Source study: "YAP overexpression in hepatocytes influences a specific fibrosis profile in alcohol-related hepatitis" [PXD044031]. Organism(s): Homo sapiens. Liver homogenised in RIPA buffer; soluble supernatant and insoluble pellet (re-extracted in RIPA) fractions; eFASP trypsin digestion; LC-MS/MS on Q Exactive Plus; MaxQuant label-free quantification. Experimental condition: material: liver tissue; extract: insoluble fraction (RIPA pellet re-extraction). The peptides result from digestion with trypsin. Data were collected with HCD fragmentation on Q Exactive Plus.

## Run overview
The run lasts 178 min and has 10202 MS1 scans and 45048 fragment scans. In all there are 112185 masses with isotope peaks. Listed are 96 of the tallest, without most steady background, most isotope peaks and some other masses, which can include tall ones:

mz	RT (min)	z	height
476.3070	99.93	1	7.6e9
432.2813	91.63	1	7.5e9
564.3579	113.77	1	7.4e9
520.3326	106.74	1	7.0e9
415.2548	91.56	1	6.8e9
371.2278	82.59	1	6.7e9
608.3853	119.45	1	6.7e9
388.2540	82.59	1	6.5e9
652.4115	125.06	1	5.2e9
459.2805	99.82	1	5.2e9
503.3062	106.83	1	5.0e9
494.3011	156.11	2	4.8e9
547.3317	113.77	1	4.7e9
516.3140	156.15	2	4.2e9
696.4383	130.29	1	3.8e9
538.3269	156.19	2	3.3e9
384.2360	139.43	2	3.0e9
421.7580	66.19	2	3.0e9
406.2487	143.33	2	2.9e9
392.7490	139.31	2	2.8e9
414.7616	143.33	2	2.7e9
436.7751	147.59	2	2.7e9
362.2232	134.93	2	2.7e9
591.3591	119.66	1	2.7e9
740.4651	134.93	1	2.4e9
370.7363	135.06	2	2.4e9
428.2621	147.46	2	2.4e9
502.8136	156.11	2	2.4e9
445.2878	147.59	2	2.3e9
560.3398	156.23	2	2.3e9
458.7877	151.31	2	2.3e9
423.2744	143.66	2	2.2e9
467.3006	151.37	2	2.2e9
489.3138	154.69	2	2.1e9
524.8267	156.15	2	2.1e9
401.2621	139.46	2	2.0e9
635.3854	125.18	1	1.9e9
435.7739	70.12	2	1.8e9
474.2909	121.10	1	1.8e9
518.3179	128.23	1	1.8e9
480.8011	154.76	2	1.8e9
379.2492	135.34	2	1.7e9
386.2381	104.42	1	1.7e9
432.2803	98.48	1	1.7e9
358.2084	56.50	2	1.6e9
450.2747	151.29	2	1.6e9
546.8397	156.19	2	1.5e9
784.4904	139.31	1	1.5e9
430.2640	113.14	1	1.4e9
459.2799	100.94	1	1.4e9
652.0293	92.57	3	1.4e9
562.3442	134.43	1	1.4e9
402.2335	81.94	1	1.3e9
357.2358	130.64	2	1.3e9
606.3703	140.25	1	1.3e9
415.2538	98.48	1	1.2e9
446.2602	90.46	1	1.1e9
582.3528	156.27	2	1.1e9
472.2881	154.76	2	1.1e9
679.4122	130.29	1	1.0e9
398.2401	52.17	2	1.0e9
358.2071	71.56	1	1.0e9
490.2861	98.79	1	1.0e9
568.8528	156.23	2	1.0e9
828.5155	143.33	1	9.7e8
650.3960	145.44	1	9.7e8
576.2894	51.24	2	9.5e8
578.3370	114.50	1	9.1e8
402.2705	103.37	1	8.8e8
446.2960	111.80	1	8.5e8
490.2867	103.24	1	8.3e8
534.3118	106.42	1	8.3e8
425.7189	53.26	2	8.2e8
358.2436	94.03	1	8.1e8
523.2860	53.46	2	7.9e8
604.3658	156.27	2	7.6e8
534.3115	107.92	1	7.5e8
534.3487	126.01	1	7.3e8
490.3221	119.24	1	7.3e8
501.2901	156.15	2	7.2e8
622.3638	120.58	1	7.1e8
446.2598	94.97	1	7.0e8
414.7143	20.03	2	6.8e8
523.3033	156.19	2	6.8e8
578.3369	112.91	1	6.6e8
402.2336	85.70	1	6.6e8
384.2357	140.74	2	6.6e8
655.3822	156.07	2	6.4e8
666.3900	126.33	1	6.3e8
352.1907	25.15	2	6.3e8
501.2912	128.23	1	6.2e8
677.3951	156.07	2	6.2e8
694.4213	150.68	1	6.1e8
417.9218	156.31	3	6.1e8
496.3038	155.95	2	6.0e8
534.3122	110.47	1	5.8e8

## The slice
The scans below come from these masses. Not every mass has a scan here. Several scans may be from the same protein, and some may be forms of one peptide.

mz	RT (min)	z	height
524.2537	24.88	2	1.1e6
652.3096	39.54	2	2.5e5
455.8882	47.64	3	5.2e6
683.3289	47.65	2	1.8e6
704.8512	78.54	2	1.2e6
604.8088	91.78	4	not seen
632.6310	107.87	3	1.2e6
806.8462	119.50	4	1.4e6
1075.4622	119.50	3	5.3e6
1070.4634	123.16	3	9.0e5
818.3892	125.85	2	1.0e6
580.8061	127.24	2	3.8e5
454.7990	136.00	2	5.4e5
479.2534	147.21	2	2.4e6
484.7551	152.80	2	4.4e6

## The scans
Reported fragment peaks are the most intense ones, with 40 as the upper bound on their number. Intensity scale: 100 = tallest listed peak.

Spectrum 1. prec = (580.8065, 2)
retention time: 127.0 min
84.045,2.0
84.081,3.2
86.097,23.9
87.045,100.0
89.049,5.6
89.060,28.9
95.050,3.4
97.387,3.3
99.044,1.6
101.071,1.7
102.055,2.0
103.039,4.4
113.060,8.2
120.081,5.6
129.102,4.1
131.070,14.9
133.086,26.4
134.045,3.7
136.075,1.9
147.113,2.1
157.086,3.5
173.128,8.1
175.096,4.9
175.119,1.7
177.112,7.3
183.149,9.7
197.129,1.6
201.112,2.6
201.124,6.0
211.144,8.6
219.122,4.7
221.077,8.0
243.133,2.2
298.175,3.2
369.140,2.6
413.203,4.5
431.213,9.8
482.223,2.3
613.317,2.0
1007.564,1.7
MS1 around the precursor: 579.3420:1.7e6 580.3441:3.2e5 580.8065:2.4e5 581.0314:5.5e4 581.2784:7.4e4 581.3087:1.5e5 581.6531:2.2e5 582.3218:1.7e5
Leading candidate: SLETSLVPLSD
Certainty: likely
Protein: Galactokinase (GALK1, P51570), if the peptide is right
Matched peaks:
84.045,2.0 imm E-18
84.081,3.2 none
86.097,23.9 imm L/I
87.045,100.0 none
89.049,5.6 none
89.060,28.9 none
95.050,3.4 none
97.387,3.3 none
99.044,1.6 none
101.071,1.7 none
102.055,2.0 imm E
103.039,4.4 none
113.060,8.2 none
120.081,5.6 none
129.102,4.1 none
131.070,14.9 none
133.086,26.4 none
134.045,3.7 y1
136.075,1.9 none
147.113,2.1 none
157.086,3.5 none
173.128,8.1 a2
175.096,4.9 none
175.119,1.7 none
177.112,7.3 none
183.149,9.7 none
197.129,1.6 none
201.112,2.6 none
201.124,6.0 b2
211.144,8.6 none
219.122,4.7 none
221.077,8.0 y2
243.133,2.2 none
298.175,3.2 none
369.140,2.6 none
413.203,4.5 b4-18
431.213,9.8 b4
482.223,2.3 none
613.317,2.0 b6-18
1007.564,1.7 none

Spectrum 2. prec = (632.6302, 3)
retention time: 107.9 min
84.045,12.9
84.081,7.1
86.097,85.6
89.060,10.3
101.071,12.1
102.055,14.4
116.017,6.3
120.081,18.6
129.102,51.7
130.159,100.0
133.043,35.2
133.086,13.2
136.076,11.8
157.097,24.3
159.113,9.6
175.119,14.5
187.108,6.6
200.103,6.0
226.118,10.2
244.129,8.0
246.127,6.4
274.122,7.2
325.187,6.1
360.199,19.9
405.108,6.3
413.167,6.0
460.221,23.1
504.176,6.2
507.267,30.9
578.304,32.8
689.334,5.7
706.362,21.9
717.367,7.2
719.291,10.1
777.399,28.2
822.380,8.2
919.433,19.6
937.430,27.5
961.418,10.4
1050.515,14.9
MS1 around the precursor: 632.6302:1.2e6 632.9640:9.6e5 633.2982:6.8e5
Leading candidate: GVSVDEC(cam)VLC(cam)AQAFGQR
Certainty: confident
Protein: Formimidoyltransferase-cyclodeaminase (FTCD, O95954)
Matched peaks:
84.045,12.9 imm E-18
84.081,7.1 none
86.097,85.6 imm L/I
89.060,10.3 none
101.071,12.1 imm Q
102.055,14.4 imm E
116.017,6.3 none
120.081,18.6 imm F
129.102,51.7 a2
130.159,100.0 none
133.043,35.2 imm C(cam)
133.086,13.2 none
136.076,11.8 none
157.097,24.3 b2
159.113,9.6 internal-VS-28
175.119,14.5 y1
187.108,6.6 internal-VS
200.103,6.0 internal-AQ
226.118,10.2 b3-18
244.129,8.0 b3
246.127,6.4 internal-LC(cam)-28
274.122,7.2 internal-LC(cam)
325.187,6.1 b4-18
360.199,19.9 y3
405.108,6.3 internal-DEC(cam)
413.167,6.0 none
460.221,23.1 none
504.176,6.2 internal-VDEC(cam)
507.267,30.9 y4
578.304,32.8 y5
689.334,5.7 y6-17
706.362,21.9 y6
717.367,7.2 none
719.291,10.1 none
777.399,28.2 y7
822.380,8.2 none
919.433,19.6 none
937.430,27.5 y8
961.418,10.4 none
1050.515,14.9 y9

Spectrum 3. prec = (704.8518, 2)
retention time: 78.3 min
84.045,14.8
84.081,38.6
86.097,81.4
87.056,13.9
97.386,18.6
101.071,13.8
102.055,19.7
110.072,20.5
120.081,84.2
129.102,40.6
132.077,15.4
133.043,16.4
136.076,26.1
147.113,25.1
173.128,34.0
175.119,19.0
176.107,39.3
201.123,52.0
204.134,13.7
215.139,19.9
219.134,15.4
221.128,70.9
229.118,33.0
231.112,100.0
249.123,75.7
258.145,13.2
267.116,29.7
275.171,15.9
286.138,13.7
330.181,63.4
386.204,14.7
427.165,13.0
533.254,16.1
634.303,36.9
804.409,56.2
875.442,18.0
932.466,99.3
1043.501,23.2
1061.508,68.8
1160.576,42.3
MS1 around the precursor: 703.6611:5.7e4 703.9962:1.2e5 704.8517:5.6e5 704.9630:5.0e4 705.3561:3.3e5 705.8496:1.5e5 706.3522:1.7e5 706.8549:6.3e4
Leading candidate: FTVEGAGLTEEQK
Certainty: confident
Protein: Protein-glutamine gamma-glutamyltransferase 2 (TGM2, P21980)
Matched peaks:
84.045,14.8 imm E-18
84.081,38.6 imm K-17
86.097,81.4 imm L/I
87.056,13.9 none
97.386,18.6 none
101.071,13.8 imm Q
102.055,19.7 imm E
110.072,20.5 none
120.081,84.2 imm F
129.102,40.6 y1-18
132.077,15.4 none
133.043,16.4 none
136.076,26.1 none
147.113,25.1 y1
173.128,34.0 internal-TV-28
175.119,19.0 none
176.107,39.3 none
201.123,52.0 internal-TV
204.134,13.7 none
215.139,19.9 internal-LT
219.134,15.4 none
221.128,70.9 a2
229.118,33.0 internal-VE
231.112,100.0 b2-18
249.123,75.7 b2
258.145,13.2 y2-17
267.116,29.7 none
275.171,15.9 y2
286.138,13.7 internal-VEG
330.181,63.4 b3-18
386.204,14.7 y3-18
427.165,13.0 none
533.254,16.1 y4
634.303,36.9 y5
804.409,56.2 y7
875.442,18.0 y8
932.466,99.3 y9
1043.501,23.2 y10-18
1061.508,68.8 y10
1160.576,42.3 y11

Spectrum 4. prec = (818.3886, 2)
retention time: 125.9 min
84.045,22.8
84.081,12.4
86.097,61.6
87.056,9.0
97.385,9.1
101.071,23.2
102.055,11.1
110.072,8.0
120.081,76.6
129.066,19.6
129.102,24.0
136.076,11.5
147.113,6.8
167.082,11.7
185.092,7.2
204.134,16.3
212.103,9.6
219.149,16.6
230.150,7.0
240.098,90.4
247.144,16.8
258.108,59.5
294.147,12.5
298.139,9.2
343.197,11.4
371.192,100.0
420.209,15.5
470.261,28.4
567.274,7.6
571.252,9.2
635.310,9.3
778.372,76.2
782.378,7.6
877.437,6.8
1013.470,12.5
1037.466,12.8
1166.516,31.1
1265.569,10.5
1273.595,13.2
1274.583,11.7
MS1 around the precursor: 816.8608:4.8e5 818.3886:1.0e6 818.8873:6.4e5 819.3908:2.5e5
Leading candidate: (ac)-SQLVEC(cam)VPNFSEGK
Certainty: confident
Protein: Formimidoyltransferase-cyclodeaminase (FTCD, O95954)
Matched peaks:
84.045,22.8 imm E-18
84.081,12.4 imm K-17
86.097,61.6 imm L/I
87.056,9.0 imm N
97.385,9.1 none
101.071,23.2 imm Q
102.055,11.1 a1
110.072,8.0 none
120.081,76.6 imm F
129.066,19.6 none
129.102,24.0 y1-18
136.076,11.5 none
147.113,6.8 y1
167.082,11.7 none
185.092,7.2 none
204.134,16.3 y2
212.103,9.6 internal-PN
219.149,16.6 none
230.150,7.0 none
240.098,90.4 b2-18
247.144,16.8 none
258.108,59.5 b2
294.147,12.5 none
298.139,9.2 none
343.197,11.4 a3
371.192,100.0 b3
420.209,15.5 y4
470.261,28.4 b4
567.274,7.6 y5
571.252,9.2 none
635.310,9.3 none
778.372,76.2 y7
782.378,7.6 none
877.437,6.8 y8
1013.470,12.5 none
1037.466,12.8 y9
1166.516,31.1 y10
1265.569,10.5 none
1273.595,13.2 none
1274.583,11.7 none

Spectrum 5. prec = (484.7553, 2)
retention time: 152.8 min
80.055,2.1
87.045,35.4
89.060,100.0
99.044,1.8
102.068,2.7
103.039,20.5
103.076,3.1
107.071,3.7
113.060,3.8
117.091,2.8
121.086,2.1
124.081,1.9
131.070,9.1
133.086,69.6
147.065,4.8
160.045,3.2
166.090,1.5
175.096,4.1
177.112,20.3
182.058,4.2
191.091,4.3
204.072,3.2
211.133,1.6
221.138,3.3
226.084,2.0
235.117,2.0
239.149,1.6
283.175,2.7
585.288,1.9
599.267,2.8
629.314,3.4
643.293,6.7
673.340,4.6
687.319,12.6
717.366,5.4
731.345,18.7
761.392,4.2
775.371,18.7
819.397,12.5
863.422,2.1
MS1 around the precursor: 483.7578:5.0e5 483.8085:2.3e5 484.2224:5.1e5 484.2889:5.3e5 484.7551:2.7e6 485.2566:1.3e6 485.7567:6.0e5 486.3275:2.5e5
Leading candidate: unassigned

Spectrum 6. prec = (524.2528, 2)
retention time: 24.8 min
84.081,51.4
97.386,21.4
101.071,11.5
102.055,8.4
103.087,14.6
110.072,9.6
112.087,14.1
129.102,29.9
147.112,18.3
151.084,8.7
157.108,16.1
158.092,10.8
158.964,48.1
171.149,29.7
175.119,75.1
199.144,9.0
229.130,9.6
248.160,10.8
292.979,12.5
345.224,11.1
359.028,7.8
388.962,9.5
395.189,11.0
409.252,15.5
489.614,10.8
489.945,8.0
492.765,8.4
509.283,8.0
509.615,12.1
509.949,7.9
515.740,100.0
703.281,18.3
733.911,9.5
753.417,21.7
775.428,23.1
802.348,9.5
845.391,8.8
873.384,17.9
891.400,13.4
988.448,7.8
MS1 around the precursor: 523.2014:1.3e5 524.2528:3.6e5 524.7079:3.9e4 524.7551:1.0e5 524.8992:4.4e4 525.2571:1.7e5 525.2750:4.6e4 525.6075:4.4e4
Leading candidate: RQC(cam)EEVAR
Certainty: confident
Protein: Galactokinase (GALK1, P51570)
Matched peaks:
84.081,51.4 none
97.386,21.4 none
101.071,11.5 imm Q
102.055,8.4 imm E
103.087,14.6 none
110.072,9.6 none
112.087,14.1 imm R-17
129.102,29.9 none
147.112,18.3 none
151.084,8.7 none
157.108,16.1 y1-18
158.092,10.8 y1-17
158.964,48.1 none
171.149,29.7 none
175.119,75.1 y1
199.144,9.0 none
229.130,9.6 y2-17
248.160,10.8 none
292.979,12.5 none
345.224,11.1 y3
359.028,7.8 none
388.962,9.5 none
395.189,11.0 none
409.252,15.5 none
489.614,10.8 none
489.945,8.0 none
492.765,8.4 none
509.283,8.0 none
509.615,12.1 none
509.949,7.9 none
515.740,100.0 parent-17(2+)
703.281,18.3 b5
733.911,9.5 none
753.417,21.7 none
775.428,23.1 none
802.348,9.5 b6
845.391,8.8 a7
873.384,17.9 b7
891.400,13.4 y7
988.448,7.8 none

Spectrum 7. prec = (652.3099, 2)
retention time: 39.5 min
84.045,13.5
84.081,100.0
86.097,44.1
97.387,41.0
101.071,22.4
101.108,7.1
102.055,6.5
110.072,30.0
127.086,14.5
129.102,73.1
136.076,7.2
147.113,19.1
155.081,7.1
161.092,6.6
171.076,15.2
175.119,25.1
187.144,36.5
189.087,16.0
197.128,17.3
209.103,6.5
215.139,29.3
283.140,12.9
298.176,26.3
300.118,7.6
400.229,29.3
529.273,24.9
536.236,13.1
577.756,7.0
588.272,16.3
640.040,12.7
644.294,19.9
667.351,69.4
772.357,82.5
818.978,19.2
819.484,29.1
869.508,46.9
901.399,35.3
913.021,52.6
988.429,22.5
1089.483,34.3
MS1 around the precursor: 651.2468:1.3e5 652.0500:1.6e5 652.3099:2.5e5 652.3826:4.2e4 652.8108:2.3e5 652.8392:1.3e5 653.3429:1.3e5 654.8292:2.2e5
Leading candidate: LTTSEGADEPQR
Certainty: confident
Protein: Galactokinase (GALK1, P51570)
Matched peaks:
84.045,13.5 imm E-18
84.081,100.0 none
86.097,44.1 imm L/I
97.387,41.0 none
101.071,22.4 imm Q
101.108,7.1 none
102.055,6.5 imm E
110.072,30.0 none
127.086,14.5 none
129.102,73.1 none
136.076,7.2 none
147.113,19.1 none
155.081,7.1 none
161.092,6.6 internal-TS-28
171.076,15.2 internal-TS-18
175.119,25.1 y1
187.144,36.5 a2
189.087,16.0 internal-TS
197.128,17.3 b2-18
209.103,6.5 none
215.139,29.3 b2
283.140,12.9 none
298.176,26.3 b3-18
300.118,7.6 none
400.229,29.3 y3
529.273,24.9 y4
536.236,13.1 y10-18(2+)
577.756,7.0 none
588.272,16.3 none
640.040,12.7 none
644.294,19.9 y5
667.351,69.4 none
772.357,82.5 y7
818.978,19.2 none
819.484,29.1 none
869.508,46.9 none
901.399,35.3 y8
913.021,52.6 none
988.429,22.5 y9
1089.483,34.3 y10

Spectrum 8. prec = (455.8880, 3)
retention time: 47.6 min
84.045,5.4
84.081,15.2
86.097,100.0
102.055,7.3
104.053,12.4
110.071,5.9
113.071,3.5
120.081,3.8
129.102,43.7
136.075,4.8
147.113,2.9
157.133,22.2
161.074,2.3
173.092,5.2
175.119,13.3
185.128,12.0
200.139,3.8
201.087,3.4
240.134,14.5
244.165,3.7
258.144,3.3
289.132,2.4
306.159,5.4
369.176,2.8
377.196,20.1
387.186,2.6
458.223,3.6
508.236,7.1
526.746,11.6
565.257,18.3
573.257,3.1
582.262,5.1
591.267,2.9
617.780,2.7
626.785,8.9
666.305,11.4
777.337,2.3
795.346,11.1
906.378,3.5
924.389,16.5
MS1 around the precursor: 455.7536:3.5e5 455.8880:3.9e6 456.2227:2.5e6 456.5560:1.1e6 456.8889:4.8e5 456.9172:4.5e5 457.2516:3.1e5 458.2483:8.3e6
Leading candidate: LAEKEETGMAMR
Certainty: confident
Protein: Protein-glutamine gamma-glutamyltransferase 2 (TGM2, P21980)
Matched peaks:
84.045,5.4 imm E-18
84.081,15.2 imm K-17
86.097,100.0 imm L/I
102.055,7.3 imm E
104.053,12.4 imm M
110.071,5.9 none
113.071,3.5 none
120.081,3.8 none
129.102,43.7 none
136.075,4.8 none
147.113,2.9 none
157.133,22.2 a2
161.074,2.3 none
173.092,5.2 internal-AE-28
175.119,13.3 y1
185.128,12.0 b2
200.139,3.8 none
201.087,3.4 internal-AE
240.134,14.5 internal-EK-18
244.165,3.7 none
258.144,3.3 internal-EK
289.132,2.4 y2-17
306.159,5.4 y2
369.176,2.8 internal-EKE-18
377.196,20.1 y3
387.186,2.6 internal-EKE
458.223,3.6 internal-AEKE
508.236,7.1 y4
526.746,11.6 y9(2+)
565.257,18.3 y5
573.257,3.1 none
582.262,5.1 y10-18(2+)
591.267,2.9 y10(2+)
617.780,2.7 y11-18(2+)
626.785,8.9 y11(2+)
666.305,11.4 y6
777.337,2.3 y7-18
795.346,11.1 y7
906.378,3.5 y8-18
924.389,16.5 y8

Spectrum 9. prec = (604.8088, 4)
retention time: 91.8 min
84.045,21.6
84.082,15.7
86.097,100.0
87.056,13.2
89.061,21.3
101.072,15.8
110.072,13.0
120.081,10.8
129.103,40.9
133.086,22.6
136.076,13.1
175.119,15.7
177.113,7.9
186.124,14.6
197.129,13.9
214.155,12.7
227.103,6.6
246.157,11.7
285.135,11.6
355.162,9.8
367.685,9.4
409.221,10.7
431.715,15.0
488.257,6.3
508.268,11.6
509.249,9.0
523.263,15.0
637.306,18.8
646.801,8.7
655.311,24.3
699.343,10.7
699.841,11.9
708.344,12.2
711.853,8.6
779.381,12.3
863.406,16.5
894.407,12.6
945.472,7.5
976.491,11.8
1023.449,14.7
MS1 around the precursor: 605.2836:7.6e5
Leading candidate: no confident match

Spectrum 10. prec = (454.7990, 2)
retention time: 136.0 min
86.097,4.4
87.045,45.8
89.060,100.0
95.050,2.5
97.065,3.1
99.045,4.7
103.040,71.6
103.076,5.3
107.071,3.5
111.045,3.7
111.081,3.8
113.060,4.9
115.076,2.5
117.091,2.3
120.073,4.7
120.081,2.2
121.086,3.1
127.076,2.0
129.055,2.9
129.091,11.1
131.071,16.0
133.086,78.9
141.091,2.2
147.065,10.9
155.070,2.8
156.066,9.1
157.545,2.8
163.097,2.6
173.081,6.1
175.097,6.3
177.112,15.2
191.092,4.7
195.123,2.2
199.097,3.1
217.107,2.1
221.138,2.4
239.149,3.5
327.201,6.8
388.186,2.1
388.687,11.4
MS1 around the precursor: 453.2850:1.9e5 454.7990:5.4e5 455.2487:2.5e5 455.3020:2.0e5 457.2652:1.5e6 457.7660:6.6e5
Leading candidate: no reliable match

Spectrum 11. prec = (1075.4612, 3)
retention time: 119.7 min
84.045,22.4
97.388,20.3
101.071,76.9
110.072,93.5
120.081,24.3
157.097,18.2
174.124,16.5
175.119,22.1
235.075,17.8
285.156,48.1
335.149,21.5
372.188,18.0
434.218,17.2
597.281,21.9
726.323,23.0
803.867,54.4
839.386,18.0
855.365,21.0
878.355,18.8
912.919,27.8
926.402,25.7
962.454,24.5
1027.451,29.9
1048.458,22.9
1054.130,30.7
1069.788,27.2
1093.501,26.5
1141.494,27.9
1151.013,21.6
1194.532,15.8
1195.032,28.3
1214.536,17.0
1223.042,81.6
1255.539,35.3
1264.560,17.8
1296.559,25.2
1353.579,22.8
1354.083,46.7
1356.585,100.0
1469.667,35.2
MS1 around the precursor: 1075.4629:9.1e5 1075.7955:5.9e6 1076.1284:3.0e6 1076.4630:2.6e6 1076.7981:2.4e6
Leading candidate: VGQSM(ox)NM(ox)GSDFDVFAHITNNTAEEYVC(cam)R
Certainty: confident
Protein: Protein-glutamine gamma-glutamyltransferase 2 (TGM2, P21980)
Matched peaks:
84.045,22.4 imm E-18
97.388,20.3 none
101.071,76.9 imm Q
110.072,93.5 imm H
120.081,24.3 imm F
157.097,18.2 b2
174.124,16.5 none
175.119,22.1 y1
235.075,17.8 internal-SM(ox)
285.156,48.1 b3
335.149,21.5 y2
372.188,18.0 b4
434.218,17.2 y3
597.281,21.9 y4
726.323,23.0 y5
803.867,54.4 y13(2+)
839.386,18.0 y14(2+)
855.365,21.0 y6
878.355,18.8 b16(2+)
912.919,27.8 y15(2+)
926.402,25.7 y7
962.454,24.5 y16(2+)
1027.451,29.9 y8
1048.458,22.9 none
1054.130,30.7 parent-64(3+)
1069.788,27.2 parent-17(3+)
1093.501,26.5 y18(2+)
1141.494,27.9 y9
1151.013,21.6 y19(2+)
1194.532,15.8 y20(2+)
1195.032,28.3 y20(2+) 13C
1214.536,17.0 y21-17(2+)
1223.042,81.6 y21(2+)
1255.539,35.3 y10
1264.560,17.8 y22-64(2+)
1296.559,25.2 y22(2+)
1353.579,22.8 y23(2+)
1354.083,46.7 y23(2+) 13C
1356.585,100.0 y11
1469.667,35.2 y12

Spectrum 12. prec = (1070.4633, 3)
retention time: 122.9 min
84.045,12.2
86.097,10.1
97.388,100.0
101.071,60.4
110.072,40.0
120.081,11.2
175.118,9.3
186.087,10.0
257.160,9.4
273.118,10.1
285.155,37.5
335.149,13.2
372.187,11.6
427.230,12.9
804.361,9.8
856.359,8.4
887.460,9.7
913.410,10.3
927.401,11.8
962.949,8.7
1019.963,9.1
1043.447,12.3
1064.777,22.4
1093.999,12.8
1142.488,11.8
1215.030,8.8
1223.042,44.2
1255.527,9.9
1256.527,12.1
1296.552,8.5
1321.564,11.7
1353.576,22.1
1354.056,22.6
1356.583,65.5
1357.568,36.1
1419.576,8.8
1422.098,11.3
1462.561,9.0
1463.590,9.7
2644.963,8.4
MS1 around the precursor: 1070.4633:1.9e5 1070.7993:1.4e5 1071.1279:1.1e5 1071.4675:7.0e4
Leading candidate: VGQSMNM(ox)GSDFDVFAHITNN(deam)TAEEYVC(cam)R
Certainty: unlikely
Lower-ranked matches: VGQSMNM(ox)GSDFDVFAHITN(deam)NTAEEYVC(cam)R, unlikely
Protein: Protein-glutamine gamma-glutamyltransferase 2 (TGM2, P21980), if the peptide is right
Matched peaks under the best match:
84.045,12.2 imm E-18
86.097,10.1 imm L/I
97.388,100.0 none
101.071,60.4 imm Q
110.072,40.0 imm H
120.081,11.2 imm F
175.118,9.3 y1
186.087,10.0 internal-GQ
257.160,9.4 a3
273.118,10.1 internal-GQS
285.155,37.5 b3
335.149,13.2 y2
372.187,11.6 b4
427.230,12.9 none
804.361,9.8 y13(2+)
856.359,8.4 none
887.460,9.7 none
913.410,10.3 y15(2+)
927.401,11.8 none
962.949,8.7 y16(2+)
1019.963,9.1 none
1043.447,12.3 none
1064.777,22.4 parent-17(3+)
1093.999,12.8 y18(2+)
1142.488,11.8 y9
1215.030,8.8 y21-17(2+)
1223.042,44.2 none
1255.527,9.9 none
1256.527,12.1 y10
1296.552,8.5 none
1321.564,11.7 none
1353.576,22.1 none
1354.056,22.6 y23(2+)
1356.583,65.5 none
1357.568,36.1 y11
1419.576,8.8 y24(2+)
1422.098,11.3 none
1462.561,9.0 none
1463.590,9.7 none
2644.963,8.4 none

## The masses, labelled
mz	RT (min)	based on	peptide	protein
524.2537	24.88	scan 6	RQC(cam)EEVAR	GALK1
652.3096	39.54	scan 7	LTTSEGADEPQR	GALK1
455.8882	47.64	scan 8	LAEKEETGMAMR	TGM2
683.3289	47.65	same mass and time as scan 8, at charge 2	LAEKEETGMAMR	TGM2
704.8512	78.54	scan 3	FTVEGAGLTEEQK	TGM2
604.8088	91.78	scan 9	unknown	-
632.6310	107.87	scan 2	GVSVDEC(cam)VLC(cam)AQAFGQR	FTCD
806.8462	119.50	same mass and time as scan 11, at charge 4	VGQSM(ox)NM(ox)GSDFDVFAHITNNTAEEYVC(cam)R	TGM2
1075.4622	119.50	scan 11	VGQSM(ox)NM(ox)GSDFDVFAHITNNTAEEYVC(cam)R	TGM2
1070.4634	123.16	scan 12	VGQSMNM(ox)GSDFDVFAHITNN(deam)TAEEYVC(cam)R (only a guess)	TGM2, if the peptide is right
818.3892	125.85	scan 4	(ac)-SQLVEC(cam)VPNFSEGK	FTCD
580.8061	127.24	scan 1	SLETSLVPLSD (uncertain)	GALK1, if the peptide is right
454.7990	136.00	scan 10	unknown	-
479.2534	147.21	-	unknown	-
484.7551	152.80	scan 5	unknown	-

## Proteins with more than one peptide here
- Scans 2 and 4: 2 peptides of Formimidoyltransferase-cyclodeaminase (FTCD, O95954). These scans cover residues 2-15 and 98-114 of its 541 residues.
- Scans 3, 8 and 11: 3 peptides of Protein-glutamine gamma-glutamyltransferase 2 (TGM2, P21980). These scans cover residues 465-476, 479-506 and 622-634 of its 687 residues. Scan 12 may belong here too.
- Scans 6 and 7: 2 peptides of Galactokinase (GALK1, P51570). These scans cover residues 76-87 and 241-248 of its 392 residues. Scan 1 may belong here too.